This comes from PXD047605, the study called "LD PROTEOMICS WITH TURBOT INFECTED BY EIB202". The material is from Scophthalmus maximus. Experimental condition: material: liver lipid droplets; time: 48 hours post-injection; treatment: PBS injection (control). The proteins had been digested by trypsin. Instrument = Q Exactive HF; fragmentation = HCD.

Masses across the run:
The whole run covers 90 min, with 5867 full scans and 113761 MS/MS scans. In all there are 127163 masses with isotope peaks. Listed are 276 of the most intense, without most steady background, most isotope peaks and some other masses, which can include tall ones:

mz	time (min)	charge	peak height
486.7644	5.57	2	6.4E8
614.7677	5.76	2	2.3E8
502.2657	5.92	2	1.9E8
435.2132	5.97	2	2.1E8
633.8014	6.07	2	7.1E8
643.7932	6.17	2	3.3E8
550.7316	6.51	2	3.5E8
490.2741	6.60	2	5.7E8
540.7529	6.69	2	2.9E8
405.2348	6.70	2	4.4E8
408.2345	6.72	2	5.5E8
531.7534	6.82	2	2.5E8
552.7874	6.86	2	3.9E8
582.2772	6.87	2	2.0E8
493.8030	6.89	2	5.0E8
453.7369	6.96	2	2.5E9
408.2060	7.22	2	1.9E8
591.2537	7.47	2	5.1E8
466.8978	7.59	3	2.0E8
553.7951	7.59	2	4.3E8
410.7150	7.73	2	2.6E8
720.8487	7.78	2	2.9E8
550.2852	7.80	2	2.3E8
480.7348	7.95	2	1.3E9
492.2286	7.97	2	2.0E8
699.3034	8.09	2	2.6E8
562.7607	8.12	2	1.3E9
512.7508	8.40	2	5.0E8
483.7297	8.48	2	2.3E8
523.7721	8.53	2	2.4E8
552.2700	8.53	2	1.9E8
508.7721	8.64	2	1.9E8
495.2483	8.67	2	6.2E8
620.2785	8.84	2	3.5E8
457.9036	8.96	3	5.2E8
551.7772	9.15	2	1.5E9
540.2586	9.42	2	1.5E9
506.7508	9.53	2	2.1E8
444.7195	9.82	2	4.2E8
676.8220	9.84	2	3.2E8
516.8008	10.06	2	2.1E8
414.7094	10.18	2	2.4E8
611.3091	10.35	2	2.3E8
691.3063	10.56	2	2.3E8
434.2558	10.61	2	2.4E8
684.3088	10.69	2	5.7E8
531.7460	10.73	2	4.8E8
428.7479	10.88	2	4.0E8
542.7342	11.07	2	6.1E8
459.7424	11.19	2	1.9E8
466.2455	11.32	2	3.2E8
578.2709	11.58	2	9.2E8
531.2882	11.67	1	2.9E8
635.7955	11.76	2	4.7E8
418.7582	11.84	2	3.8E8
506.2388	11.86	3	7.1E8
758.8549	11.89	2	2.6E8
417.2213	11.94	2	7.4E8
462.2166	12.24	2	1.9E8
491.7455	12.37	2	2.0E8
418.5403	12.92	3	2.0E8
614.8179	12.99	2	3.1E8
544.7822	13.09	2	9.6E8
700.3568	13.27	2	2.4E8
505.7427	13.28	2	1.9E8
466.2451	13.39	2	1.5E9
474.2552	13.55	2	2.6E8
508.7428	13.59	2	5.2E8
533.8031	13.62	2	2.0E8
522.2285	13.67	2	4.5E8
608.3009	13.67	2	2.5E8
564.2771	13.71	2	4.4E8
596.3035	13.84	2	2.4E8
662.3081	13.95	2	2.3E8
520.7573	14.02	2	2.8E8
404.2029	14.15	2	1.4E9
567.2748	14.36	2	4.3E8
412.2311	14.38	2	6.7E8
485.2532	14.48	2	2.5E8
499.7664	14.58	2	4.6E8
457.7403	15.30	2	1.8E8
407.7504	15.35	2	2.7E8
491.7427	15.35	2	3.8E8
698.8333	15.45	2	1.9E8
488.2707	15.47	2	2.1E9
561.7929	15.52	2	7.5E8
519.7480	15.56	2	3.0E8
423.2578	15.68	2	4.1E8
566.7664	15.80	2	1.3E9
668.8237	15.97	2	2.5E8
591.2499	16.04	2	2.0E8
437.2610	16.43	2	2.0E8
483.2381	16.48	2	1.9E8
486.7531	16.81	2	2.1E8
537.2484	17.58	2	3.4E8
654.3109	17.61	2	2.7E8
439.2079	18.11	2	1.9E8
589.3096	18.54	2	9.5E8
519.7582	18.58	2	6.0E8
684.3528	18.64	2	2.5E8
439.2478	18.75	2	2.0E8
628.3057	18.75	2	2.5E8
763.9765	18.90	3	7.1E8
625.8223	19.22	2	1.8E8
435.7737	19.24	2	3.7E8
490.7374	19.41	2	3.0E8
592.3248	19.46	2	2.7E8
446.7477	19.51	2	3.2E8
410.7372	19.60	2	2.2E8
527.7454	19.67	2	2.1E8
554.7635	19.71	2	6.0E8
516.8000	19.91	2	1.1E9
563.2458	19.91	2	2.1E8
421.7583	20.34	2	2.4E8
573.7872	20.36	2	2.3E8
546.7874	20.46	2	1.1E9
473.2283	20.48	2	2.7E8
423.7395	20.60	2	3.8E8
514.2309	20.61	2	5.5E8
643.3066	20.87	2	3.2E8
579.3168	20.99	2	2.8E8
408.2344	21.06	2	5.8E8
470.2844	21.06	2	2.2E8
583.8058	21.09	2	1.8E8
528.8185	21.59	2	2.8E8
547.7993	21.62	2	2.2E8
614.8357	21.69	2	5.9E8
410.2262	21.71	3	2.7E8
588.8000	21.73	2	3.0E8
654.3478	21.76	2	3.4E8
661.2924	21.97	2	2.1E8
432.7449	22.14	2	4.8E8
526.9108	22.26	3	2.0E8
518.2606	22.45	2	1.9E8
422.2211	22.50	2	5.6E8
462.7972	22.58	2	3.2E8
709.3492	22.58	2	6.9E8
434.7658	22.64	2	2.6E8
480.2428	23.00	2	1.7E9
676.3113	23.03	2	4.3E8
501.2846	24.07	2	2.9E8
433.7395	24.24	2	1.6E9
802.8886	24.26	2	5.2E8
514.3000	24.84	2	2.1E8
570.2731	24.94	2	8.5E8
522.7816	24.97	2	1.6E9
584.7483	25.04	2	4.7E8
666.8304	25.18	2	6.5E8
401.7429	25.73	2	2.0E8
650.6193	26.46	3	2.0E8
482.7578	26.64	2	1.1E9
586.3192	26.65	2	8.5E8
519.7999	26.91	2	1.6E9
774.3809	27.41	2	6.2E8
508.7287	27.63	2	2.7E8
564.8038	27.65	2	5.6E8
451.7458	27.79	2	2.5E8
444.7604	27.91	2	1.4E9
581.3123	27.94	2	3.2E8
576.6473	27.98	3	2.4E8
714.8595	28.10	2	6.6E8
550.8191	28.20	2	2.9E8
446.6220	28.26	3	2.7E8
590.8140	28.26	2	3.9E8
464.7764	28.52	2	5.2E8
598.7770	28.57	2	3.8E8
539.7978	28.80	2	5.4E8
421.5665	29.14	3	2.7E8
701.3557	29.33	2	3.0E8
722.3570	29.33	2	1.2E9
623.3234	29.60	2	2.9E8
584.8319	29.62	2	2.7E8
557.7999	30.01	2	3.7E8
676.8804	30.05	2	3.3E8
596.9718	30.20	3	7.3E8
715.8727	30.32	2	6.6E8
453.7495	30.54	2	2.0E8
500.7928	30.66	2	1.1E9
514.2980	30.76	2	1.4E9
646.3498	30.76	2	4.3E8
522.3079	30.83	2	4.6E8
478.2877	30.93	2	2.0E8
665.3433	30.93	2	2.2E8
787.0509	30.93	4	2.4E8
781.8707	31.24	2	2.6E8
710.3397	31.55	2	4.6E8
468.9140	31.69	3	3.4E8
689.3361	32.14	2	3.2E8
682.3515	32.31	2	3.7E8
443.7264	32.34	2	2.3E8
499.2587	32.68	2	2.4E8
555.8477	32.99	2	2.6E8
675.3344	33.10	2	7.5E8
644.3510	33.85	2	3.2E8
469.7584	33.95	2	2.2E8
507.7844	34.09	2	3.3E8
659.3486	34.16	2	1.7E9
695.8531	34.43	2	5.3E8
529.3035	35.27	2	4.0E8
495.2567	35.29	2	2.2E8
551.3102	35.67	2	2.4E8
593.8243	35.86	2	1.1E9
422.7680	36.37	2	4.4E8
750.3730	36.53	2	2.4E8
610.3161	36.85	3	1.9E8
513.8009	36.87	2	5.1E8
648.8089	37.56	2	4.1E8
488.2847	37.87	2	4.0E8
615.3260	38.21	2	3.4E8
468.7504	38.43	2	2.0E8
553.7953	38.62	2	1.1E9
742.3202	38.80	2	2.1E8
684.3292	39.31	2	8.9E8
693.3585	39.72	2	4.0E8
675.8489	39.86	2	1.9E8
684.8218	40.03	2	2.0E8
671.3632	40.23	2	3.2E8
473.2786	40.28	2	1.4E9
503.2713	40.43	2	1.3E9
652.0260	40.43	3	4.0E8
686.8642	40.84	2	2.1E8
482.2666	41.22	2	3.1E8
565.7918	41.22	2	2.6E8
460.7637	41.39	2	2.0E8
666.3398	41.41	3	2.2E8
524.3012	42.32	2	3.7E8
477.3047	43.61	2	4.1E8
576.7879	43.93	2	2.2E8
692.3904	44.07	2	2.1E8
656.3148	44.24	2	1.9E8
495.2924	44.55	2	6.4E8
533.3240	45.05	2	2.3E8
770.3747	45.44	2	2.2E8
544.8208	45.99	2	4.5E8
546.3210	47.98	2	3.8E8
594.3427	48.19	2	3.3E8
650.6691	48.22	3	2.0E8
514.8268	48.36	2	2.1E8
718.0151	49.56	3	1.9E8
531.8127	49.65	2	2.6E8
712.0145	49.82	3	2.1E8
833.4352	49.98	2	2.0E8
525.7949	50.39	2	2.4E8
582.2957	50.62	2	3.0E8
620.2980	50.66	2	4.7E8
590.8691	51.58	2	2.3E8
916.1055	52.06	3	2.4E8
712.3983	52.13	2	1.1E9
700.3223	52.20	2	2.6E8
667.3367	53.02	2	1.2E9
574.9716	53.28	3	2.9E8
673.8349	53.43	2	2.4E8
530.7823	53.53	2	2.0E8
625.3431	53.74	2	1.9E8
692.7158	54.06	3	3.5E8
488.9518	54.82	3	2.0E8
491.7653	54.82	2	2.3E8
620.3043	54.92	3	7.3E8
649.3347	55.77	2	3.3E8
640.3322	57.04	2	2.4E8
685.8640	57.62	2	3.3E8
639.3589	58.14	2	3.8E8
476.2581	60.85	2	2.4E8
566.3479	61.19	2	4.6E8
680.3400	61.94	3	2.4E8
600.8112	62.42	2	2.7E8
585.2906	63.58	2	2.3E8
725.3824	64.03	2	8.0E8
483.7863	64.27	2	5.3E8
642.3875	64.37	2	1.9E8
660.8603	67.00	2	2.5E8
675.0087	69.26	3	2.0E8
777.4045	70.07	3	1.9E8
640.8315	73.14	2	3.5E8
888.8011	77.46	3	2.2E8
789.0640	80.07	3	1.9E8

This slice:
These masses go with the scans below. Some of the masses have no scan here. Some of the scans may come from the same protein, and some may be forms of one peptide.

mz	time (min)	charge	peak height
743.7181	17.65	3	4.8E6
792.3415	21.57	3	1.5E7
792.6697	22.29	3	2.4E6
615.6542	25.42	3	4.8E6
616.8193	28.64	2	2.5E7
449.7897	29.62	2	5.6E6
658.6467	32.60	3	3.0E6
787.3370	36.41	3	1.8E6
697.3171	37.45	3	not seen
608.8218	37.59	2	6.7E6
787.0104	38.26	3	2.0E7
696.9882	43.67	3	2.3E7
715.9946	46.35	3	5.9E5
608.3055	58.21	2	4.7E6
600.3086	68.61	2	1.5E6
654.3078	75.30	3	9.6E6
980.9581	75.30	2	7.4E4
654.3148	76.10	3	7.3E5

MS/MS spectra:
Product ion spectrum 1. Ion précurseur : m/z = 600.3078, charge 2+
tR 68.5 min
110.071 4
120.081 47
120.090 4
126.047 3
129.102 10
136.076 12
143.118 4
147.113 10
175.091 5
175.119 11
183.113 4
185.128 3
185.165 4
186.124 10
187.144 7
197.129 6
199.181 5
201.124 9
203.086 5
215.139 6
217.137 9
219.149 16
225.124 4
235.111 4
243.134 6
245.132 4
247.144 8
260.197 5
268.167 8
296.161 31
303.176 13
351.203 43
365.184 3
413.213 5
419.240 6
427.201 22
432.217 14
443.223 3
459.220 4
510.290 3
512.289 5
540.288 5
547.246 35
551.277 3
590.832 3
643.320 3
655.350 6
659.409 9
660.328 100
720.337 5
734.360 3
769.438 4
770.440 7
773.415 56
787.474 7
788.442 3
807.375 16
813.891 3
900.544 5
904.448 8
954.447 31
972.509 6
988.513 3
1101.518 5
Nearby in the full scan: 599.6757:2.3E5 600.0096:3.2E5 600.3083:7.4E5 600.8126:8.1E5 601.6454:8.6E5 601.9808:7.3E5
Rank 1: [Gln->pyro-Glu]-QLAMILDEQR
Estimated confidence: confident, 99%
Other contenders: nothing close
Source protein: L-type lectin-like domain-containing protein (F2P81_016138, A0A2U9CFY4)
Peak annotations:
internal-AM-CO 175.091
y1 175.119
internal-LA 185.128
a2 197.129
internal-AM 203.086
internal-MI-CO 217.137
b2 225.124
internal-MI 245.132
a3 268.167
b3 296.161
y2 303.176
b4 427.201
y3 432.217
a5 512.289
b5 540.288
y4 547.246
y5 660.328
y6 773.415
y7 904.448

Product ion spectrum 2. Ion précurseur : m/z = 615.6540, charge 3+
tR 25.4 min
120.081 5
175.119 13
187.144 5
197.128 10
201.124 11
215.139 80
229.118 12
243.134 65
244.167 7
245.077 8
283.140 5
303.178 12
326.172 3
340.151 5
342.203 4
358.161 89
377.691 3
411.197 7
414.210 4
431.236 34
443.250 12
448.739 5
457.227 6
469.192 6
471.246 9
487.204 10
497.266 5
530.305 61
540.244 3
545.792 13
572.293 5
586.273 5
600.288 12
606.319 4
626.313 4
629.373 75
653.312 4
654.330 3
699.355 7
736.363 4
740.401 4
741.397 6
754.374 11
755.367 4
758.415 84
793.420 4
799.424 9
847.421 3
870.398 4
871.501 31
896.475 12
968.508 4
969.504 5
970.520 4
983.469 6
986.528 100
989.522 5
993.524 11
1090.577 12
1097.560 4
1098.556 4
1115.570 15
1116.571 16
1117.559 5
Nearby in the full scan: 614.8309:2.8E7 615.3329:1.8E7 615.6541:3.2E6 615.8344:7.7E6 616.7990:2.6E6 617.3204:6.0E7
Rank 1: LTEPGQQPPPPESEIPK selected as M+1
Estimated confidence: fairly confident, 90%
Other contenders: nothing close
Source protein: L-type lectin-like domain-containing protein (F2P81_016138, A0A2U9CFY4)
Peak annotations:
a2 187.144
b2-H2O 197.128
b2 215.139
y2 244.167
b3-H2O 326.172
y8(2+) 448.739
y9(2+) 497.266
y10(2+) 545.792
b6 626.313
b7-H2O 736.363
b7 754.374
y7 799.424
y8 896.475
y9 993.524
y10 1090.577

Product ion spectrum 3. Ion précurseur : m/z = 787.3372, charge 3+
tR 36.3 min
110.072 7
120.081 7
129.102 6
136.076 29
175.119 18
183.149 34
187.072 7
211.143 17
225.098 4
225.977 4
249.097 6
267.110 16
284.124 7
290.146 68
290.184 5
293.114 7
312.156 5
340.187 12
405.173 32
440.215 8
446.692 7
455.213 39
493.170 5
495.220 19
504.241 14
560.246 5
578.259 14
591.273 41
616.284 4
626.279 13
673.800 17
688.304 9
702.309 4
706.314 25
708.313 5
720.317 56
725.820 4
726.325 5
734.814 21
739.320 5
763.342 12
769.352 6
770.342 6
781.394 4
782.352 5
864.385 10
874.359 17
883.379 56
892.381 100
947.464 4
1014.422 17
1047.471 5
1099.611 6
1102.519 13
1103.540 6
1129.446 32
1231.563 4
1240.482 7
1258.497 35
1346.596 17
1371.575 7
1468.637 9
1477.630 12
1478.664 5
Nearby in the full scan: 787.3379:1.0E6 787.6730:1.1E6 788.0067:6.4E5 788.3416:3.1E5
Rank 1: EHPDVQGEPIEDMYESVN[Deamidated]DR
Estimated confidence: confident, 99%
Other contenders: nothing close
Source protein: L-type lectin-like domain-containing protein (F2P81_016138, A0A2U9CFY4)
Peak annotations:
imm H 110.072
imm Y 136.076
y1 175.119
internal-PI-CO 183.149
internal-GE 187.072
internal-PI 211.143
b2-H2O 249.097
b2 267.110
internal-GEP 284.124
y2 290.146
internal-YE 293.114
internal-PDV 312.156
internal-EPI 340.187
y3 405.173
internal-PDVQ 440.215
b8(2+) 446.692
internal-PIED 455.213
b9(2+) 495.220
y4 504.241
b5-H2O 560.246
b5 578.259
y5 591.273
b11(2+) 616.284
internal-PDVQGE 626.279
b12(2+) 673.800
b6-H2O 688.304
y6-H2O 702.309
b6 706.314
y6 720.317
y12-H2O(2+) 725.820
y12-H2O(2+) isotope 726.325
y12(2+) 734.814
b13(2+) 739.320
b7 763.342
a8 864.385
b8-H2O 874.359
y7 883.379
b8 892.381
y8 1014.422
b10 1102.519
y9 1129.446
b11 1231.563
y10-H2O 1240.482
y10 1258.497
b12 1346.596
y11 1371.575
y12 1468.637
b13 1477.630

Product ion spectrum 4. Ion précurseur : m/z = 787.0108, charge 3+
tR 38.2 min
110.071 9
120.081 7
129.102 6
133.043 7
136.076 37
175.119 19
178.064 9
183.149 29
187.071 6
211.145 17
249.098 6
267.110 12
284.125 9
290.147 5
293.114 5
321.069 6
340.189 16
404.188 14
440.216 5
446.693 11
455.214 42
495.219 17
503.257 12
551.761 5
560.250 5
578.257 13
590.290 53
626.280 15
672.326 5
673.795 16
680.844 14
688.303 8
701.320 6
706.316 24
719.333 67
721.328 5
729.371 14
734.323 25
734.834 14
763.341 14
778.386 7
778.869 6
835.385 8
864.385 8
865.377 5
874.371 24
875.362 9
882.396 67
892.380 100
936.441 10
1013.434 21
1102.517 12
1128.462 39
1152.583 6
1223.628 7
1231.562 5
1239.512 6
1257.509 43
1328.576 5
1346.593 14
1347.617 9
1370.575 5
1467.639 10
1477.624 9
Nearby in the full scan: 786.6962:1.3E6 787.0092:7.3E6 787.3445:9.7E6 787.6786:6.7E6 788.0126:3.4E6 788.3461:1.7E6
Compared with scan 3, this peptide measures about 0.98 Da lighter. Shared peaks include scan 3's b9(2+), b10, b11, b12, b12(2+), b13, y1 and y2. Moved by the same mass: scan 3's y3 to 404.188, y4 to 503.257, y5 to 590.290, y6 to 719.333, y7 to 882.396.
Rank 1: EHPDVQGEPIEDMYESVNDR
Estimated confidence: confident, 99%
Other contenders: nothing close
Source protein: L-type lectin-like domain-containing protein (F2P81_016138, A0A2U9CFY4)
Peak annotations:
imm H 110.071
imm Y 136.076
y1 175.119
internal-PI-CO 183.149
internal-GE 187.071
internal-PI 211.145
b2-H2O 249.098
b2 267.110
internal-GEP 284.125
y2 290.147
internal-YE 293.114
internal-EPI 340.189
y3 404.188
internal-PDVQ 440.216
b8(2+) 446.693
internal-PIED 455.214
b9(2+) 495.219
y4 503.257
b10(2+) 551.761
b5-H2O 560.250
b5 578.257
y5 590.290
internal-PDVQGE 626.280
b12(2+) 673.795
b6-H2O 688.303
y6-H2O 701.320
b6 706.316
y6 719.333
y12(2+) 734.323
b7 763.341
y7-H2O 864.385
y7-NH3 865.377
b8-H2O 874.371
b8-NH3 875.362
y7 882.396
b8 892.380
y8 1013.434
b10 1102.517
y9 1128.462
b11 1231.562
y10 1257.509
b12-H2O 1328.576
b12 1346.593
y11 1370.575
y12 1467.639
b13 1477.624

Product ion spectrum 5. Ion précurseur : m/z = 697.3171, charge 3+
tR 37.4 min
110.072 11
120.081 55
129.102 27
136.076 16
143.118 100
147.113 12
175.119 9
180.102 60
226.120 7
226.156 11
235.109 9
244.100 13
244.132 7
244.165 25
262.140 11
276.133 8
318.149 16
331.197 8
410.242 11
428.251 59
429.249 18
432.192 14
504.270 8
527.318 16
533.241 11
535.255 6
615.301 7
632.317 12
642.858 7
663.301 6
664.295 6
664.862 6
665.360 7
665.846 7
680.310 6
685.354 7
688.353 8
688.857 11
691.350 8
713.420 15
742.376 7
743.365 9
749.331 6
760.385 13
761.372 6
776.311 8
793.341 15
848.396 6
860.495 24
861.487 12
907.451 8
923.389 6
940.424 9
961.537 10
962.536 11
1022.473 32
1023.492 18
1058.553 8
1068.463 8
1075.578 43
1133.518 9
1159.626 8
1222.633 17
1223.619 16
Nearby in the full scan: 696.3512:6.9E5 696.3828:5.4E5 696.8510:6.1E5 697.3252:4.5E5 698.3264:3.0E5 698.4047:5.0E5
Rank 1: DKYQEEFQN[Deamidated]FQQELDK
Estimated confidence: confident, 99%
Other contenders: nothing close
Source protein: L-type lectin-like domain-containing protein (F2P81_016138, A0A2U9CFY4)
Peak annotations:
imm F 120.081
y1-H2O 129.102
imm Y 136.076
y1 147.113
b2-H2O 226.120
b2 244.132
y2 262.140
y4 504.270
b4 535.255
y5-NH3 615.301
y5 632.317
b5 664.295
y6-H2O 742.376
y6-NH3 743.365
y6 760.385
b6-NH3 776.311
b6 793.341
y7 907.451
b7-NH3 923.389
y8 1022.473
b8 1068.463
y9-NH3 1133.518

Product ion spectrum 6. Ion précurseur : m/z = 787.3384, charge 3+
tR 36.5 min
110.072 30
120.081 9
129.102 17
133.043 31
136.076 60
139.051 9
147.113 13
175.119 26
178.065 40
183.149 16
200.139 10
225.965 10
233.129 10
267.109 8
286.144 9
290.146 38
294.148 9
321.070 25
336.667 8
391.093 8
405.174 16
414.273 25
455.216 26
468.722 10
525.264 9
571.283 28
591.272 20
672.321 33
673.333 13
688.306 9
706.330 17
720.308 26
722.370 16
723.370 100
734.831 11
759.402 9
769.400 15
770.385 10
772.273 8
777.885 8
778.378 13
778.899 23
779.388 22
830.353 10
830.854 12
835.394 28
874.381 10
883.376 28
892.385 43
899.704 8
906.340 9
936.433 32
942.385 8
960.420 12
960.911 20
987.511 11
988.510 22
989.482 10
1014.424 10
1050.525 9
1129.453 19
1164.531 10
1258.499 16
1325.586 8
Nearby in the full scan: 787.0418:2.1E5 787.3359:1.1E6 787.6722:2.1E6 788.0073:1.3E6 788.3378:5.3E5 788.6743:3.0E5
Same precursor as scan 3 and at about the same time. Recurring here: that scan's y3, y5, y6, y7, y8, y9, y10 and y12(2+).
Rank 1: EHPDVQGEPIEDMYESVN[Deamidated]DR
Estimated confidence: confident, 99%
Other contenders: nothing close
Source protein: L-type lectin-like domain-containing protein (F2P81_016138, A0A2U9CFY4)
Peak annotations:
imm H 110.072
imm Y 136.076
y1 175.119
b2 267.109
y2 290.146
y3 405.174
internal-PIED 455.216
y5 591.272
b6-H2O 688.306
y6 720.308
y12(2+) 734.831
b8-H2O 874.381
y7 883.376
b8 892.385
y8 1014.424
y9 1129.453
y10 1258.499

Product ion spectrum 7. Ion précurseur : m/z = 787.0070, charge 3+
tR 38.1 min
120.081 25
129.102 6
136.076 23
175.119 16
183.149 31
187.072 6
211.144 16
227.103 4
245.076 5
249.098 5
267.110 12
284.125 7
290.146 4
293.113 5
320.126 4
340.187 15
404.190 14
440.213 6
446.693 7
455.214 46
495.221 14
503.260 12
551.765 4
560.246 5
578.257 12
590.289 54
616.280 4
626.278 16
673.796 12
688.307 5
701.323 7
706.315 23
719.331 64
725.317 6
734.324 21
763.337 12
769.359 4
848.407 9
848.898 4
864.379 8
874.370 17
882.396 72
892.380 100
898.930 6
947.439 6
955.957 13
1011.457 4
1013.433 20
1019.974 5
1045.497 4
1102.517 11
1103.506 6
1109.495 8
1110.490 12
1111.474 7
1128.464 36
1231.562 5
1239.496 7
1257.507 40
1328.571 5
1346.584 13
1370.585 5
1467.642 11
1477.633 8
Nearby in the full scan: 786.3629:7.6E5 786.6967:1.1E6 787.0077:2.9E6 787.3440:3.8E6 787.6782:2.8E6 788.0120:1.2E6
Same precursor as scan 4 and at about the same time. Recurring here: that scan's y6, y7, y8, y9, y10, y11, y12 and y12(2+).
Rank 1: EHPDVQGEPIEDMYESVNDR
Estimated confidence: confident, 99%
Other contenders: nothing close
Source protein: L-type lectin-like domain-containing protein (F2P81_016138, A0A2U9CFY4)
Peak annotations:
imm Y 136.076
y1 175.119
internal-PI-CO 183.149
internal-GE 187.072
internal-PI 211.144
internal-EP 227.103
internal-ED 245.076
b2-H2O 249.098
b2 267.110
internal-GEP 284.125
y2 290.146
internal-YE 293.113
internal-EPI 340.187
y3 404.190
internal-PDVQ 440.213
b8(2+) 446.693
internal-PIED 455.214
b9(2+) 495.221
y4 503.260
b10(2+) 551.765
b5-H2O 560.246
b5 578.257
y5 590.289
b11(2+) 616.280
internal-PDVQGE 626.278
b12(2+) 673.796
b6-H2O 688.307
y6-H2O 701.323
b6 706.315
y6 719.331
y12-H2O(2+) 725.317
y12(2+) 734.324
b7 763.337
y7-H2O 864.379
b8-H2O 874.370
y7 882.396
b8 892.380
y8 1013.433
b10 1102.517
y9 1128.464
b11 1231.562
y10-H2O 1239.496
y10 1257.507
b12-H2O 1328.571
b12 1346.584
y11 1370.585
y12 1467.642
b13 1477.633

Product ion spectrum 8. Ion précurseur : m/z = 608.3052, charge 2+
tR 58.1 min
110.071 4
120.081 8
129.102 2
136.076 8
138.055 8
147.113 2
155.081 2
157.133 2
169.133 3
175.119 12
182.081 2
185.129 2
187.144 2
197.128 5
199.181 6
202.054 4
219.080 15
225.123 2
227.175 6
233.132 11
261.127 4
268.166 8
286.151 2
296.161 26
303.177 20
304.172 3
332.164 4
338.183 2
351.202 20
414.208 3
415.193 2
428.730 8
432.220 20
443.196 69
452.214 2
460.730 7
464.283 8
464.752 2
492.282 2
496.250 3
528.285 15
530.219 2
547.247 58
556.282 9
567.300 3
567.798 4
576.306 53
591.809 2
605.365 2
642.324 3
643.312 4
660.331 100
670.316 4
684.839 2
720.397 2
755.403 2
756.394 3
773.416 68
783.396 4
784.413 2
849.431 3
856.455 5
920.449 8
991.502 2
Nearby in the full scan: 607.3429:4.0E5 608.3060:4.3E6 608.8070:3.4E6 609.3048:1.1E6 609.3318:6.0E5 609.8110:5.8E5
Relative to scan 1, this peptide measures about 15.99 Da heavier. Recurring here: scan 1's b2, b3, y1, y2, y3, y4, y5 and y6. Shifted by that mass: scan 1's b4 to 443.196, b5 to 556.282, y7 to 920.449.
Rank 1: [Gln->pyro-Glu]-QLAM[Oxidation]ILDEQR
Estimated confidence: confident, 99%
Other contenders: nothing close
Source protein: L-type lectin-like domain-containing protein (F2P81_016138, A0A2U9CFY4)
Peak annotations:
internal-LA-CO 157.133
y1 175.119
internal-LA 185.129
a2 197.128
internal-IL-CO 199.181
internal-AM[Oxidation] 219.080
b2 225.123
internal-IL 227.175
internal-M[Oxidation]I-CO 233.132
internal-M[Oxidation]I 261.127
a3 268.166
y2-NH3 286.151
b3 296.161
y2 303.177
internal-LAM[Oxidation] 332.164
y3-H2O 414.208
y3-NH3 415.193
y7-CH4SO(2+) 428.730
y3 432.220
b4 443.196
y7-NH3(2+) 452.214
y7(2+) 460.730
b5-CH4SO 492.282
y8(2+) 496.250
a5 528.285
y4-NH3 530.219
y4 547.247
b5 556.282
p-CH4SO(2+) 576.306
b6-CH4SO 605.365
y5-H2O 642.324
y5 660.331
b7-CH4SO 720.397
y6-H2O 755.403
y6-NH3 756.394
y6 773.416
b8-CH4SO 849.431
y7-CH4SO 856.455
y7 920.449

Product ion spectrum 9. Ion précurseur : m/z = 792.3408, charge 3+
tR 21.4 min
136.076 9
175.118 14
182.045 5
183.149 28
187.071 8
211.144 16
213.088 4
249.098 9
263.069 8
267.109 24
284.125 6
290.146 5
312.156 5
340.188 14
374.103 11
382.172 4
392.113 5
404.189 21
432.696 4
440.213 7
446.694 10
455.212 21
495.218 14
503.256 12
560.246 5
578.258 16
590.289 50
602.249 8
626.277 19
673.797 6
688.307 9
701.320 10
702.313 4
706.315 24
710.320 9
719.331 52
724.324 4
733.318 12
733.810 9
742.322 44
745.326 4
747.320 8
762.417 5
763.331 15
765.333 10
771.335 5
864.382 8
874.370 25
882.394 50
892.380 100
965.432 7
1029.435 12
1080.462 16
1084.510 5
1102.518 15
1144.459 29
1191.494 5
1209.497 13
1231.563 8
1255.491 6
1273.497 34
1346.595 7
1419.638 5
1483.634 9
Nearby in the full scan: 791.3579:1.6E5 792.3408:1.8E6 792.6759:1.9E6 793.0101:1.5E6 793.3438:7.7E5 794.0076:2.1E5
Compared with scan 4, the neutral mass is about 15.99 Da heavier. Shared peaks include scan 4's b12(2+), y1, y2, y3, y4, y5, y6 and y7. Shifted by that mass, divided by the ion's charge: that scan's y8 to 1029.435, y9 to 1144.459, y10 to 1273.497, y12 to 1483.634, y12(2+) to 742.322.
Rank 1: EHPDVQGEPIEDM[Oxidation]YESVNDR
Estimated confidence: confident, 99%
Other contenders: nothing close
Source protein: L-type lectin-like domain-containing protein (F2P81_016138, A0A2U9CFY4)
Peak annotations:
imm Y 136.076
y1 175.118
internal-PI-CO 183.149
internal-GE 187.071
internal-PI 211.144
internal-PD 213.088
b2-H2O 249.098
internal-DM[Oxidation] 263.069
b2 267.109
internal-GEP 284.125
y2 290.146
internal-PDV 312.156
internal-EPI 340.188
internal-EDM[Oxidation]-H2O 374.103
b7(2+) 382.172
internal-EDM[Oxidation] 392.113
y3 404.189
y7-H2O(2+) 432.696
internal-PDVQ 440.213
b8(2+) 446.694
internal-PIED 455.212
b9(2+) 495.218
y4 503.256
b5-H2O 560.246
b5 578.258
y5 590.289
internal-PIEDM[Oxidation] 602.249
internal-PDVQGE 626.277
b12(2+) 673.797
b6-H2O 688.307
y6-H2O 701.320
y6-NH3 702.313
b6 706.315
y12-CH4SO(2+) 710.320
y6 719.331
y12-H2O(2+) 733.318
y12-NH3(2+) 733.810
y12(2+) 742.322
b7-H2O 745.326
b13(2+) 747.320
b7 763.331
y7-H2O 864.382
b8-H2O 874.370
y7 882.394
b8 892.380
y8-CH4SO 965.432
y8 1029.435
y9-CH4SO 1080.462
b10-H2O 1084.510
b10 1102.518
y9 1144.459
y10-CH4SO 1209.497
b11 1231.563
y10-H2O 1255.491
y10 1273.497
b12 1346.595
y12-CH4SO 1419.638
y12 1483.634

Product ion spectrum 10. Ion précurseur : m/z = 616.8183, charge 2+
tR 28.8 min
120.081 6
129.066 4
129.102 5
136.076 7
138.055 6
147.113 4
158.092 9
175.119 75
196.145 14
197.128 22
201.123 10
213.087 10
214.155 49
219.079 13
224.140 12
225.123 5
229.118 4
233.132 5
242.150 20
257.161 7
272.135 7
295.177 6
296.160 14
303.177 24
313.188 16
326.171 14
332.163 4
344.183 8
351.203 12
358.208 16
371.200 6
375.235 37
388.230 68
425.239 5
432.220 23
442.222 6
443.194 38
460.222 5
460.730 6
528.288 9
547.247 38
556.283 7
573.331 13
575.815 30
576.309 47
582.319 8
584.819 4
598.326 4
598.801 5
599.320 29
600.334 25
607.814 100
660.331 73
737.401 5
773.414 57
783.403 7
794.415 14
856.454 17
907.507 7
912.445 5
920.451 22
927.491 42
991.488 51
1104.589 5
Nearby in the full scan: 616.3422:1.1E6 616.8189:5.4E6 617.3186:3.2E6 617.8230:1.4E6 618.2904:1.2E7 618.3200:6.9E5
Against scan 8, this peptide measures about 17.03 Da heavier. Shared peaks include that scan's y1, y2, y3, y4, y5, y6, y7 and y7(2+). Shifted by that mass: scan 8's b2 to 242.150, b3 to 313.188, b4 to 460.222.
Rank 1: QLAM[Oxidation]ILDEQR
Estimated confidence: confident, 99%
Other contenders: nothing close
Source protein: L-type lectin-like domain-containing protein (F2P81_016138, A0A2U9CFY4)
Peak annotations:
y1-NH3 158.092
y1 175.119
internal-LD-CO 201.123
a2 214.155
internal-AM[Oxidation] 219.079
b2-H2O 224.140
b2-NH3 225.123
internal-LD 229.118
b2 242.150
b3-H2O 295.177
b3-NH3 296.160
y2 303.177
b3 313.188
internal-LAM[Oxidation] 332.163
y3 432.220
b4-NH3 443.194
b4 460.222
y7(2+) 460.730
y4 547.247
b5-NH3 556.283
p-CH4SO(2+) 584.819
p-H2O(2+) 607.814
y5 660.331
y6 773.414
b7-H2O 783.403
y7-CH4SO 856.454
b8-H2O 912.445
y7 920.451
y8-CH4SO 927.491
y8 991.488

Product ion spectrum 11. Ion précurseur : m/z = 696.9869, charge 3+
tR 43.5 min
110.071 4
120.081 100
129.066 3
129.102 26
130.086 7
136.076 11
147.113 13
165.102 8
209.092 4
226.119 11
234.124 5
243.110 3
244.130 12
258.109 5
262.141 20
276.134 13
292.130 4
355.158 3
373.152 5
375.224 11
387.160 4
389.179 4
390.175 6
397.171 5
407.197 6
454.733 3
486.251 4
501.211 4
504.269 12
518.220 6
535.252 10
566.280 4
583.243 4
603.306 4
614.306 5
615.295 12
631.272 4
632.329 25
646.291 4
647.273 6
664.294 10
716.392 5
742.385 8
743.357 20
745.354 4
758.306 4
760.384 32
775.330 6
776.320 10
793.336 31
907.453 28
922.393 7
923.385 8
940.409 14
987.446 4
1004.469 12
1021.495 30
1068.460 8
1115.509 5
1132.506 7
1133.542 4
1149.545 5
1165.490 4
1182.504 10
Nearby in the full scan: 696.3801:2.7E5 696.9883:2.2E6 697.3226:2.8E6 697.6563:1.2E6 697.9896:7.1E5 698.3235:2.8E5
Against scan 5, the neutral mass is about 0.99 Da lighter. Shared peaks include that scan's b6, b8, y1, y2, y4, y5, y6 and y7. Shifted by that mass: scan 5's y8 to 1021.495.
Rank 1: DKYQEEFQNFQQELDK
Estimated confidence: confident, 99%
Other contenders: nothing close
Source protein: L-type lectin-like domain-containing protein (F2P81_016138, A0A2U9CFY4)
Peak annotations:
imm F 120.081
y1-H2O 129.102
y1-NH3 130.086
imm Y 136.076
y1 147.113
b2-H2O 226.119
internal-QN 243.110
b2 244.130
internal-QE 258.109
y2 262.141
internal-FQ 276.134
internal-YQ 292.130
y3 375.224
b3-H2O 389.179
internal-FQN 390.175
b6(2+) 397.171
b3 407.197
y4-H2O 486.251
y4 504.269
b4-NH3 518.220
b4 535.252
y9-H2O(2+) 566.280
b9-NH3(2+) 583.243
y5-H2O 614.306
y5-NH3 615.295
y5 632.329
b5-H2O 646.291
b5-NH3 647.273
b5 664.294
y6-NH3 743.357
y6 760.384
b6-H2O 775.330
b6-NH3 776.320
b6 793.336
y7 907.453
b7-H2O 922.393
b7-NH3 923.385
b7 940.409
y8-NH3 1004.469
y8 1021.495
b8 1068.460
y9 1149.545
b9-NH3 1165.490
b9 1182.504

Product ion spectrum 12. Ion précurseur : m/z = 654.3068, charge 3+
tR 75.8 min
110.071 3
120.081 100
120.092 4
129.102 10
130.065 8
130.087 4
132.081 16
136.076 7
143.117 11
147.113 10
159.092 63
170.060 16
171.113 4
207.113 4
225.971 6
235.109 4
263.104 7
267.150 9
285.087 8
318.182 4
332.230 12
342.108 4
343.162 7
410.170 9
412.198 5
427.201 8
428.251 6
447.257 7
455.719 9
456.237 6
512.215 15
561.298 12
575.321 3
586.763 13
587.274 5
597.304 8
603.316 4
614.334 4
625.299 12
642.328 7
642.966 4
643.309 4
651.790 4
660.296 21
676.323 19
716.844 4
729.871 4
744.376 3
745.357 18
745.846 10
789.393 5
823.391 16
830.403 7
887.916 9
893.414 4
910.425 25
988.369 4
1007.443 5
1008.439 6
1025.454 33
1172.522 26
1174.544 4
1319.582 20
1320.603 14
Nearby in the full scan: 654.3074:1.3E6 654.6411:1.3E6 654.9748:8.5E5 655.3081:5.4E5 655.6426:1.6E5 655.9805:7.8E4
Rank 1: WN[Deamidated]GLGIFFDSFDNDGKK
Estimated confidence: confident, 99%
Other contenders: nothing close
Source protein: L-type lectin-like domain-containing protein (F2P81_016138, A0A2U9CFY4)
Peak annotations:
imm F 120.081
y1-H2O 129.102
y1-NH3 130.087
internal-GL-CO 143.117
y1 147.113
imm W 159.092
internal-GL 171.113
internal-SF-CO 207.113
internal-SF 235.109
internal-FD 263.104
b2-NH3 285.087
internal-GIF 318.182
y3 332.230
b3-NH3 342.108
internal-N[Deamidated]GLG 343.162
internal-FFD 410.170
y7(2+) 412.198
y4 447.257
y8(2+) 455.719
b5-NH3 512.215
y5 561.298
y10(2+) 586.763
b6-NH3 625.299
b6 642.328
y11-NH3(2+) 651.790
y11(2+) 660.296
y6 676.323
y12(2+) 716.844
y13(2+) 745.357
b7 789.393
y7 823.391
y15(2+) 830.403
y16(2+) 887.916
y8 910.425
y9-H2O 1007.443
y9-NH3 1008.439
y9 1025.454
y10 1172.522
y11 1319.582

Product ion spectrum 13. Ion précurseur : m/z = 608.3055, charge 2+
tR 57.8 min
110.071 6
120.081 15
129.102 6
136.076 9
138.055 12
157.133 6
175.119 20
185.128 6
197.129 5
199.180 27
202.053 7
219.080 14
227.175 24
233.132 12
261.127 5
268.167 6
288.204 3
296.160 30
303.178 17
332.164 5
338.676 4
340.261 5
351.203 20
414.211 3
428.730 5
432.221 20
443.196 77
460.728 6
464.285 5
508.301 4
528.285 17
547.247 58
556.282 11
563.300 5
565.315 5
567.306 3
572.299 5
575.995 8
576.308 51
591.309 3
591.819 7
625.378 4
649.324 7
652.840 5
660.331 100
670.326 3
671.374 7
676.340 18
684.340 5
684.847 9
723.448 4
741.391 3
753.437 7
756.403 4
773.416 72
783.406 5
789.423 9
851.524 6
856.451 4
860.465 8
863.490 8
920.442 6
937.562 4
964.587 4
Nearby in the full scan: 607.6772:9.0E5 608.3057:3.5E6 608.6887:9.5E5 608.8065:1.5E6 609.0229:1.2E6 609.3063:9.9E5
Same precursor as scan 8 and at about the same time. The peaks in common include scan 8's y1, y2, y3, y4, y5, y6, y7 and y7(2+).
Rank 1: [Gln->pyro-Glu]-QLAM[Oxidation]ILDEQR
Estimated confidence: confident, 99%
Other contenders: nothing close
Source protein: L-type lectin-like domain-containing protein (F2P81_016138, A0A2U9CFY4)
Peak annotations:
internal-LA-CO 157.133
y1 175.119
internal-LA 185.128
a2 197.129
internal-IL-CO 199.180
internal-AM[Oxidation] 219.080
internal-IL 227.175
internal-M[Oxidation]I-CO 233.132
internal-M[Oxidation]I 261.127
a3 268.167
b3 296.160
y2 303.178
internal-LAM[Oxidation] 332.164
y3-H2O 414.211
y7-CH4SO(2+) 428.730
y3 432.221
b4 443.196
y7(2+) 460.728
a5 528.285
y4 547.247
b5 556.282
p-CH4SO(2+) 576.308
y5 660.331
y6 773.416
y7-CH4SO 856.451
y7 920.442

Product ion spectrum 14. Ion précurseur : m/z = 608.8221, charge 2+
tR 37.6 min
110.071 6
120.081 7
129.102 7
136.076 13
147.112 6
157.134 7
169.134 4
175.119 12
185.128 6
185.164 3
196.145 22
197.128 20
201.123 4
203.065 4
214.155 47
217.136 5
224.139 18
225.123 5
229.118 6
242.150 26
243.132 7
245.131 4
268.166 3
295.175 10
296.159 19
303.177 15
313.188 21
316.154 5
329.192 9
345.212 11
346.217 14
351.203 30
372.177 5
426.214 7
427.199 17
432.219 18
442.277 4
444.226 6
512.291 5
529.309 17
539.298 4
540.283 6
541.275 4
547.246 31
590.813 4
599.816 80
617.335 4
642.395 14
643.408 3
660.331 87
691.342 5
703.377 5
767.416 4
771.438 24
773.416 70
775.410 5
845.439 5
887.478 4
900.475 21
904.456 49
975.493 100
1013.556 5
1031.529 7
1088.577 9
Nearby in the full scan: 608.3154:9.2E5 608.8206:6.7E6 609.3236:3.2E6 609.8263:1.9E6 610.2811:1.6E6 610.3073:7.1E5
Relative to scan 10, this peptide measures about 15.99 Da lighter. The peaks in common include scan 10's b2, b3, y1, y2, y3, y4, y5 and y6. Shifted by that mass: scan 10's b4 to 444.226, y7 to 904.456, y8 to 975.493.
Rank 1: QLAMILDEQR
Estimated confidence: confident, 99%
Other contenders: nothing close
Source protein: L-type lectin-like domain-containing protein (F2P81_016138, A0A2U9CFY4)
Peak annotations:
internal-LA-CO 157.134
y1 175.119
internal-LA 185.128
internal-LD-CO 201.123
a2 214.155
internal-MI-CO 217.136
b2-H2O 224.139
b2-NH3 225.123
internal-LD 229.118
b2 242.150
internal-MI 245.131
b3-H2O 295.175
b3-NH3 296.159
y2 303.177
b3 313.188
b4-H2O 426.214
b4-NH3 427.199
y3 432.219
b4 444.226
b5-H2O 539.298
b5-NH3 540.283
y4 547.246
p-H2O(2+) 599.816
y5 660.331
b7-H2O 767.416
y6 773.416
y7 904.456
y8 975.493
y9 1088.577
Probable co-eluting peptide: SDLEELSLGPR, 2+, precursor 608.32. Ions: b2 203.065, y3 329.192, y4 442.277, y5 529.309, y6 642.395, y7 771.438, y8 900.475, y9 1013.556

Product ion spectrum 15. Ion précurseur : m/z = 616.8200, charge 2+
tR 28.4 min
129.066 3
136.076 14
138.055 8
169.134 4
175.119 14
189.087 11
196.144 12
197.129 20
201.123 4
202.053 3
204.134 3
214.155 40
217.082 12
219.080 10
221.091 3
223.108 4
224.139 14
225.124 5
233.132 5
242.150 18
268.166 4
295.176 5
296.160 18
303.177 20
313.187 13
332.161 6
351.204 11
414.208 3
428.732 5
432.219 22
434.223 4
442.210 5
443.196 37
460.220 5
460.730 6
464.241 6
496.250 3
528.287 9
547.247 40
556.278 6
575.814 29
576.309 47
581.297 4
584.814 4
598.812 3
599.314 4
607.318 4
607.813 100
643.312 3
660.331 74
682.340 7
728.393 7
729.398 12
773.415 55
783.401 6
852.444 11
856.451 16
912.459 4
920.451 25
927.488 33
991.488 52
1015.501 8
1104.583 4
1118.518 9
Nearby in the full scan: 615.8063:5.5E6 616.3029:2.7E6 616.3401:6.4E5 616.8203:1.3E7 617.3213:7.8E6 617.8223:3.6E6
The same precursor as scan 10 and at about the same time. Shared peaks include scan 10's y2, y3, y4, y5, y6, y7, y7(2+) and y8.
Rank 1: QLAM[Oxidation]ILDEQR
Estimated confidence: confident, 99%
Other contenders: nothing close
Source protein: L-type lectin-like domain-containing protein (F2P81_016138, A0A2U9CFY4)
Peak annotations:
y1 175.119
a2 214.155
internal-AM[Oxidation] 219.080
b2-H2O 224.139
b2-NH3 225.124
b2 242.150
b3-H2O 295.176
b3-NH3 296.160
y2 303.177
b3 313.187
internal-LAM[Oxidation] 332.161
y3-H2O 414.208
y7-CH4SO(2+) 428.732
y3 432.219
b4-H2O 442.210
b4-NH3 443.196
b4 460.220
y7(2+) 460.730
y8(2+) 496.250
y4 547.247
b5-NH3 556.278
p-H2O(2+) 607.813
y5 660.331
y6 773.415
b7-H2O 783.401
y7-CH4SO 856.451
y7 920.451
y8-CH4SO 927.488
y8 991.488

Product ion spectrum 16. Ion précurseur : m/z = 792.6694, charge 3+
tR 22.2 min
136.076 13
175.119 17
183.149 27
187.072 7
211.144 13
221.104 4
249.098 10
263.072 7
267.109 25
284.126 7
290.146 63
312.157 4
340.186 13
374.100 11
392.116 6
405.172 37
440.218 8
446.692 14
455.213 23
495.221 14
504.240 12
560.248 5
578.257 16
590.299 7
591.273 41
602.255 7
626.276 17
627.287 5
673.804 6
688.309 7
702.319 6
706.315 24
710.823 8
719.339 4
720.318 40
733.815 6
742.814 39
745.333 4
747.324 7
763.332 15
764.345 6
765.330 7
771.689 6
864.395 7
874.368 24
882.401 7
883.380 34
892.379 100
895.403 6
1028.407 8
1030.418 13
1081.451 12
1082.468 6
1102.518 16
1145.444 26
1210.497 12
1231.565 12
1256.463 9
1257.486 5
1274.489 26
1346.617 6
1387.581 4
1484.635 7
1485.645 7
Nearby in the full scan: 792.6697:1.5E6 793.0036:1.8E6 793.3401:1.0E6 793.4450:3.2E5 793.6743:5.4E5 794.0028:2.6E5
Against scan 9, this peptide measures about 0.99 Da heavier. Shared peaks include that scan's b8(2+), b9(2+), b10, b11, b12(2+), b13(2+), y1 and y2. Moved by the same mass: that scan's y3 to 405.172, y4 to 504.240, y5 to 591.273, y6 to 720.318, y7 to 883.380.
Rank 1: EHPDVQGEPIEDM[Oxidation]YESVN[Deamidated]DR
Estimated confidence: confident, 99%
Other contenders: nothing close
Source protein: L-type lectin-like domain-containing protein (F2P81_016138, A0A2U9CFY4)
Peak annotations:
imm Y 136.076
y1 175.119
internal-PI-CO 183.149
internal-GE 187.072
internal-PI 211.144
b2-H2O 249.098
internal-DM[Oxidation] 263.072
b2 267.109
internal-GEP 284.126
y2 290.146
internal-PDV 312.157
internal-EPI 340.186
internal-EDM[Oxidation]-H2O 374.100
internal-EDM[Oxidation] 392.116
y3 405.172
internal-PDVQ 440.218
b8(2+) 446.692
internal-PIED 455.213
b9(2+) 495.221
y4 504.240
b5-H2O 560.248
b5 578.257
y5 591.273
internal-PDVQGE 626.276
b12(2+) 673.804
b6-H2O 688.309
b6 706.315
y6 720.318
y12-H2O(2+) 733.815
y12(2+) 742.814
b7-H2O 745.333
b13(2+) 747.324
b7 763.332
b8-H2O 874.368
y7 883.380
b8 892.379
y8 1030.418
y9-CH4SO 1081.451
b10 1102.518
y9 1145.444
b11 1231.565
y10-H2O 1256.463
y10 1274.489
y11 1387.581
y12 1484.635
y12 isotope 1485.645

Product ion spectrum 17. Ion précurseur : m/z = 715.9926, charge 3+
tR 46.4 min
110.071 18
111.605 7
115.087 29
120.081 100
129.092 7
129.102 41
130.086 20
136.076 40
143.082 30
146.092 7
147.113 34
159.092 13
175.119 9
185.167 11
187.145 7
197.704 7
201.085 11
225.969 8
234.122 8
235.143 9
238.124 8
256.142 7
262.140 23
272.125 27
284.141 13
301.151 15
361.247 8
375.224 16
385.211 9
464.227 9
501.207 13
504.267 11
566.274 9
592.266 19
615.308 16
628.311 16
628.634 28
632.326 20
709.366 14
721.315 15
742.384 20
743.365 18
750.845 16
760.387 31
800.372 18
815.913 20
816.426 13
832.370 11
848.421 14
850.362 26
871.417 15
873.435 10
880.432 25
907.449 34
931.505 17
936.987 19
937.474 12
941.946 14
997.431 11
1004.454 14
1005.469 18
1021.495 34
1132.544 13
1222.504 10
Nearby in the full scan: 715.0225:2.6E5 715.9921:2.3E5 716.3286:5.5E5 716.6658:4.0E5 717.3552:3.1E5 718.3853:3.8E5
Relative to scan 11, the neutral mass is about 57.02 Da heavier. Shared peaks include scan 11's y1, y2, y3, y4, y5, y6, y7 and y8. Shifted by that mass: scan 11's b2 to 301.151, b5 to 721.315, b6 to 850.362, b7 to 997.431.
Rank 1: [Carbamidomethyl]-DKYQEEFQNFQQELDK
Estimated confidence: leaning, 65%
Other contenders: nothing close
Source protein: L-type lectin-like domain-containing protein (F2P81_016138, A0A2U9CFY4), if the peptide is right
Peak annotations:
imm F 120.081
y1-H2O 129.102
y1-NH3 130.086
imm Y 136.076
y1 147.113
y2 262.140
b2 301.151
y3 375.224
y4 504.267
y9-H2O(2+) 566.274
y5 632.326
b5 721.315
y6-NH3 743.365
y6 760.387
b6 850.362
y7 907.449
b7 997.431
y8 1021.495
b9-NH3 1222.504

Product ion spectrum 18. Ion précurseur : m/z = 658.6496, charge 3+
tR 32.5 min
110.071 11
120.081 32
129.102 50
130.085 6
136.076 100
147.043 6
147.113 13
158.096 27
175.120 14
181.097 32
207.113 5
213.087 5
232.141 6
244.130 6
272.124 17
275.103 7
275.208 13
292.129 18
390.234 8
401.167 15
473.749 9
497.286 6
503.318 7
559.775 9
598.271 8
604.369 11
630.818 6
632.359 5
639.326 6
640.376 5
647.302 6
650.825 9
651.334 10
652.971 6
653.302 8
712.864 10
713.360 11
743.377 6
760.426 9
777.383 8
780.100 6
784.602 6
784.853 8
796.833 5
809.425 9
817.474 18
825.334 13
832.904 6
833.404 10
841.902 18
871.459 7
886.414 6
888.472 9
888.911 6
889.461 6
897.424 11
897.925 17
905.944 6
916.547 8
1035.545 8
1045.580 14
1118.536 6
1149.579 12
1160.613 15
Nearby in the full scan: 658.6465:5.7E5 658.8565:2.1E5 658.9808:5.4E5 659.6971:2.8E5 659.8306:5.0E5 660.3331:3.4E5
Rank 1: YQEEFQNFQQELDKK
Estimated confidence: confident, 99%
Other contenders: nothing close
Source protein: L-type lectin-like domain-containing protein (F2P81_016138, A0A2U9CFY4)
Peak annotations:
imm F 120.081
y1-H2O 129.102
y1-NH3 130.085
imm Y 136.076
y1 147.113
internal-DK 244.130
b2-NH3 275.103
y2 275.208
b2 292.129
y3 390.234
y4 503.318
y10-NH3(2+) 630.818
y5 632.359
y10(2+) 639.326
p-NH3(3+) 652.971
p-NH3(3+) isotope 653.302
y11(2+) 712.864
y11(2+) isotope 713.360
y6 760.426
y12(2+) 777.383
b6 825.334
y13-H2O(2+) 832.904
y13-H2O(2+) isotope 833.404
y13(2+) 841.902
y7-NH3 871.459
y7 888.472
y14-NH3(2+) 897.424
y14-NH3(2+) isotope 897.925
y8 1035.545
y9 1149.579

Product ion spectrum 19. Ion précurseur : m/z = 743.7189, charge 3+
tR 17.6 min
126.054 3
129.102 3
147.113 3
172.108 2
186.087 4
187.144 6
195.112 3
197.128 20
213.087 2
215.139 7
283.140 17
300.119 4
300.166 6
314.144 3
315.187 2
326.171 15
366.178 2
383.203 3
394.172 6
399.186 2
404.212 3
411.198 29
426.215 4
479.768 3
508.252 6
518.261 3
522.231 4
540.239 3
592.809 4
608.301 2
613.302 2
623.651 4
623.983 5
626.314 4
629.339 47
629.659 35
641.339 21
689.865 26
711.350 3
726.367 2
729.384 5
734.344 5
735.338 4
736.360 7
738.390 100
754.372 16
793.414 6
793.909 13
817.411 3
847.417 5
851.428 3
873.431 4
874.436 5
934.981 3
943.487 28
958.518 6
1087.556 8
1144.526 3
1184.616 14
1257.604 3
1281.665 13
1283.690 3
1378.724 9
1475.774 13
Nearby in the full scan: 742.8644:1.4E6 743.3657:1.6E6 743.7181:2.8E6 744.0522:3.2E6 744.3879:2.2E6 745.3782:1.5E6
Rank 1: LTEPGQQPPPPESEIPKQEK
Estimated confidence: confident, 99%
Other contenders: nothing close
Source protein: L-type lectin-like domain-containing protein (F2P81_016138, A0A2U9CFY4)
Peak annotations:
y1-H2O 129.102
y1 147.113
internal-GQ 186.087
a2 187.144
internal-PP 195.112
b2-H2O 197.128
b2 215.139
internal-PGQ 283.140
internal-GQQ 314.144
y5(2+) 315.187
b3-H2O 326.171
y3 404.212
internal-PGQQ 411.198
y8(2+) 479.768
internal-PGQQP 508.252
internal-PPPPE 518.261
y10(2+) 592.809
b6-H2O 608.301
b6 626.314
y11(2+) 641.339
y12(2+) 689.865
y13-H2O(2+) 729.384
b7-H2O 736.360
y13(2+) 738.390
b7 754.372
y14-H2O(2+) 793.414
y14-NH3(2+) 793.909
b8 851.428
y17-NH3(2+) 934.981
y17(2+) 943.487
y8 958.518
y9 1087.556
y10 1184.616
y11 1281.665
y12 1378.724
y13 1475.774

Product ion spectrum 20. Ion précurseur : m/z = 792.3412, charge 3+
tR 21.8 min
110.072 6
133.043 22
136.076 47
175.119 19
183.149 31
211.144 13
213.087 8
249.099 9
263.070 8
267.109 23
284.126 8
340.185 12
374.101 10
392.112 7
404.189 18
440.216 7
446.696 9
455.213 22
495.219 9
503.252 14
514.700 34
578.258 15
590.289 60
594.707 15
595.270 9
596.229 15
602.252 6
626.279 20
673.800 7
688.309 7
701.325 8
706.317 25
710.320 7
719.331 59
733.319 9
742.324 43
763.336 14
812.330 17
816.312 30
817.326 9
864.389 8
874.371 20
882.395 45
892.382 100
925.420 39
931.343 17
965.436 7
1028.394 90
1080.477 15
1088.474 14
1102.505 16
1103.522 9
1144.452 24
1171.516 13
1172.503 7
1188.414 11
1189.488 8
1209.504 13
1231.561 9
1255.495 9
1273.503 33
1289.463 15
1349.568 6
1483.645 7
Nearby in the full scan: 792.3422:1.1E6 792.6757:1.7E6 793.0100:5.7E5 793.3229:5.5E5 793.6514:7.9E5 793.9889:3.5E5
The same precursor as scan 9 and at about the same time. Shared peaks include scan 9's y4, y5, y6, y7, y9, y10, y12 and y12(2+).
Rank 1: EHPDVQGEPIEDM[Oxidation]YESVNDR
Estimated confidence: confident, 99%
Other contenders: nothing close
Source protein: L-type lectin-like domain-containing protein (F2P81_016138, A0A2U9CFY4)
Peak annotations:
imm H 110.072
imm Y 136.076
y1 175.119
internal-PI-CO 183.149
internal-PI 211.144
internal-PD 213.087
b2-H2O 249.099
internal-DM[Oxidation] 263.070
b2 267.109
internal-GEP 284.126
internal-EPI 340.185
internal-EDM[Oxidation]-H2O 374.101
internal-EDM[Oxidation] 392.112
y3 404.189
internal-PDVQ 440.216
b8(2+) 446.696
internal-PIED 455.213
b9(2+) 495.219
y4 503.252
b5 578.258
y5 590.289
internal-PIEDM[Oxidation] 602.252
internal-PDVQGE 626.279
b12(2+) 673.800
b6-H2O 688.309
y6-H2O 701.325
b6 706.317
y12-CH4SO(2+) 710.320
y6 719.331
y12-H2O(2+) 733.319
y12(2+) 742.324
b7 763.336
y7-H2O 864.389
b8-H2O 874.371
y7 882.395
b8 892.382
y8-CH4SO 965.436
b10 1102.505
y9 1144.452
y10-CH4SO 1209.504
b11 1231.561
y10-H2O 1255.495
y10 1273.503
y12 1483.645

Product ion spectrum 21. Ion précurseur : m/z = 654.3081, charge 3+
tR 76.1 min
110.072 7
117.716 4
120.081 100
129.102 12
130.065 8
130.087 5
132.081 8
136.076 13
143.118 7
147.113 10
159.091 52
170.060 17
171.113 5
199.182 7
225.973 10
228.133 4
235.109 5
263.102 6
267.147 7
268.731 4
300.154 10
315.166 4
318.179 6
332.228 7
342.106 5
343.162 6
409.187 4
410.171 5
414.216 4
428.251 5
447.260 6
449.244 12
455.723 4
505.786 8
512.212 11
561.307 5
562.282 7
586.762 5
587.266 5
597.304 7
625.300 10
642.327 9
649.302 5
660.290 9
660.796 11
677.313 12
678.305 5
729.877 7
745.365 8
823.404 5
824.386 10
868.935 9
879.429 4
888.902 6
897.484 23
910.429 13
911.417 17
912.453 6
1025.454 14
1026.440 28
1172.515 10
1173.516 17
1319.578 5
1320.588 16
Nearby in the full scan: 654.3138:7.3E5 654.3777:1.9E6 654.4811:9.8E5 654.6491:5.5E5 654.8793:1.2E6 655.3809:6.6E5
The same precursor as scan 12 and at about the same time. Shared peaks include that scan's y8, y8(2+), y9, y10, y10(2+), y11, y11(2+) and y13(2+).
Rank 1: WN[Deamidated]GLGIFFDSFDNDGKK
Estimated confidence: fairly confident, 90%
Other contenders: nothing close
Source protein: L-type lectin-like domain-containing protein (F2P81_016138, A0A2U9CFY4)
Peak annotations:
imm F 120.081
y1-H2O 129.102
y1-NH3 130.087
internal-GL-CO 143.118
y1 147.113
imm W 159.091
internal-GL 171.113
internal-GLG 228.133
internal-SF 235.109
internal-FD 263.102
internal-GIF 318.179
y3 332.228
b3-NH3 342.106
internal-N[Deamidated]GLG 343.162
internal-FFD 410.171
y4 447.260
y8(2+) 455.723
b5-NH3 512.212
y5 561.307
y10(2+) 586.762
y10(2+) isotope 587.266
b6-NH3 625.300
b6 642.327
y11(2+) 660.290
y11(2+) isotope 660.796
y13(2+) 745.365
y7 823.404
y8 910.429
y9 1025.454
y10 1172.515
y11 1319.578

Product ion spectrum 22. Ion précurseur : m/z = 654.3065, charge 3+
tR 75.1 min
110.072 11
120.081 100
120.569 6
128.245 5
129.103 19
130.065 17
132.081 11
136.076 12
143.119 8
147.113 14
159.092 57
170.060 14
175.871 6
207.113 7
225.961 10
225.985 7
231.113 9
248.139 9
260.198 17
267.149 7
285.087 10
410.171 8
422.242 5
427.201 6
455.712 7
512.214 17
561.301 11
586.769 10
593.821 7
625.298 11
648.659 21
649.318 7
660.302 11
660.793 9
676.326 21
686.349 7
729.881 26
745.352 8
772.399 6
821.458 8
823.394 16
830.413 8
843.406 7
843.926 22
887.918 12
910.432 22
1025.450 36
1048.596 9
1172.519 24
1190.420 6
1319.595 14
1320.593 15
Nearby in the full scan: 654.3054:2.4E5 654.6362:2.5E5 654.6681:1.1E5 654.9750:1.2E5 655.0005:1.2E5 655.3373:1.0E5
Same precursor as scan 12. Shared peaks include scan 12's y9, y10, y10(2+), y11, y11(2+), y13(2+), y15(2+) and y16(2+).
Rank 1: WN[Deamidated]GLGIFFDSFDNDGKK
Estimated confidence: fairly confident, 90%
Other contenders: nothing close
Source protein: L-type lectin-like domain-containing protein (F2P81_016138, A0A2U9CFY4)
Peak annotations:
imm F 120.081
y1-H2O 129.103
y1 147.113
imm W 159.092
b2-NH3 285.087
internal-FFD 410.171
y8(2+) 455.712
b5-NH3 512.214
y5 561.301
y10(2+) 586.769
b6-NH3 625.298
y11(2+) 660.302
y6 676.326
y13(2+) 745.352
y7 823.394
y15(2+) 830.413
y16(2+) 887.918
y8 910.432
y9 1025.450
y10 1172.519
y11 1319.595
y11 isotope 1320.593

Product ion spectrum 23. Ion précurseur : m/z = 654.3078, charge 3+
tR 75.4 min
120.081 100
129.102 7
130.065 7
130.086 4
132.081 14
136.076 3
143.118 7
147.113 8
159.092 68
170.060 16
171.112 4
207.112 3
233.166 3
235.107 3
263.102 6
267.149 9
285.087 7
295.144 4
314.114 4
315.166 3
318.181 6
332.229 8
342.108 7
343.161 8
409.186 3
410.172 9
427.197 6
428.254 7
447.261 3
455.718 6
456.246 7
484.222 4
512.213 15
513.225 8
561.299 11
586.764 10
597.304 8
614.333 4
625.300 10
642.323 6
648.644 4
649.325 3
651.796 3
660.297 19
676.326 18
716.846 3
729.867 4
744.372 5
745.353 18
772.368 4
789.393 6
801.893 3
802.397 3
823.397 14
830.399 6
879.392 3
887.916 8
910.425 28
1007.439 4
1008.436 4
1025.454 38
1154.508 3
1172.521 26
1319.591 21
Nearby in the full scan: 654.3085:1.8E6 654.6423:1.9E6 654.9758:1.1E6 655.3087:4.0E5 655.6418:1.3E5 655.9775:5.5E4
The same precursor as scan 21. Recurring here: that scan's y8, y8(2+), y9, y10, y10(2+), y11, y11(2+) and y13(2+).
Rank 1: WN[Deamidated]GLGIFFDSFDNDGKK
Estimated confidence: confident, 99%
Other contenders: nothing close
Source protein: L-type lectin-like domain-containing protein (F2P81_016138, A0A2U9CFY4)
Peak annotations:
imm F 120.081
y1-H2O 129.102
y1-NH3 130.086
internal-GL-CO 143.118
y1 147.113
imm W 159.092
internal-GL 171.112
internal-SF-CO 207.112
internal-SF 235.107
internal-FD 263.102
internal-FF-CO 267.149
b2-NH3 285.087
internal-FF 295.144
internal-GIF 318.181
y3 332.229
b3-NH3 342.108
internal-N[Deamidated]GLG 343.161
internal-FFD 410.172
y4 447.261
y8(2+) 455.718
b5-NH3 512.213
y9(2+) 513.225
y5 561.299
y10(2+) 586.764
a6 614.333
b6-NH3 625.300
b6 642.323
y11(2+) 660.297
y6 676.326
y12(2+) 716.846
y13(2+) 745.353
b7-NH3 772.368
b7 789.393
y14(2+) 801.893
y14(2+) isotope 802.397
y7 823.397
y15(2+) 830.399
y16(2+) 887.916
y8 910.425
y9-H2O 1007.439
y9-H2O isotope 1008.436
y9 1025.454
y10-H2O 1154.508
y10 1172.521
y11 1319.591

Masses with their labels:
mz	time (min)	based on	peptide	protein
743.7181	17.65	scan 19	LTEPGQQPPPPESEIPKQEK	L-type lectin-like domain-containing protein (A0A2U9CFY4)
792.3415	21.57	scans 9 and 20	EHPDVQGEPIEDM[Oxidation]YESVNDR	L-type lectin-like domain-containing protein (A0A2U9CFY4)
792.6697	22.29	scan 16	EHPDVQGEPIEDM[Oxidation]YESVN[Deamidated]DR	L-type lectin-like domain-containing protein (A0A2U9CFY4)
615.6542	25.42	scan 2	LTEPGQQPPPPESEIPK selected as M+1	L-type lectin-like domain-containing protein (A0A2U9CFY4)
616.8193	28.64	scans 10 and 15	QLAM[Oxidation]ILDEQR	L-type lectin-like domain-containing protein (A0A2U9CFY4)
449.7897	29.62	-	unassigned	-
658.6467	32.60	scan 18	YQEEFQNFQQELDKK	L-type lectin-like domain-containing protein (A0A2U9CFY4)
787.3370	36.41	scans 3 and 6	EHPDVQGEPIEDMYESVN[Deamidated]DR	L-type lectin-like domain-containing protein (A0A2U9CFY4)
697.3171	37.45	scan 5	DKYQEEFQN[Deamidated]FQQELDK	L-type lectin-like domain-containing protein (A0A2U9CFY4)
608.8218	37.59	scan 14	QLAMILDEQR	L-type lectin-like domain-containing protein (A0A2U9CFY4)
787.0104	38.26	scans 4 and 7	EHPDVQGEPIEDMYESVNDR	L-type lectin-like domain-containing protein (A0A2U9CFY4)
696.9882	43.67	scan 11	DKYQEEFQNFQQELDK	L-type lectin-like domain-containing protein (A0A2U9CFY4)
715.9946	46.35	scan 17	[Carbamidomethyl]-DKYQEEFQNFQQELDK (uncertain)	L-type lectin-like domain-containing protein (A0A2U9CFY4), if the peptide is right
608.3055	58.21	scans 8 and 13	[Gln->pyro-Glu]-QLAM[Oxidation]ILDEQR	L-type lectin-like domain-containing protein (A0A2U9CFY4)
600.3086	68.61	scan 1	[Gln->pyro-Glu]-QLAMILDEQR	L-type lectin-like domain-containing protein (A0A2U9CFY4)
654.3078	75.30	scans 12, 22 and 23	WN[Deamidated]GLGIFFDSFDNDGKK	L-type lectin-like domain-containing protein (A0A2U9CFY4)
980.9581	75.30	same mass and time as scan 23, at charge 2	WN[Deamidated]GLGIFFDSFDNDGKK	L-type lectin-like domain-containing protein (A0A2U9CFY4)
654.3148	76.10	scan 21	WN[Deamidated]GLGIFFDSFDNDGKK	L-type lectin-like domain-containing protein (A0A2U9CFY4)

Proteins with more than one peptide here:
- Scans 1, 2, 3, 4, 5, 6, 7, 8, 9, 10, 11, 12, 13, 14, 15, 16, 18, 19, 20, 21, 22 and 23: 7 peptides of L-type lectin-like domain-containing protein (F2P81_016138, A0A2U9CFY4). These scans cover residues 146-162, 269-305, 312-331 and 353-362 of its 516 residues. Scan 17 may belong here too.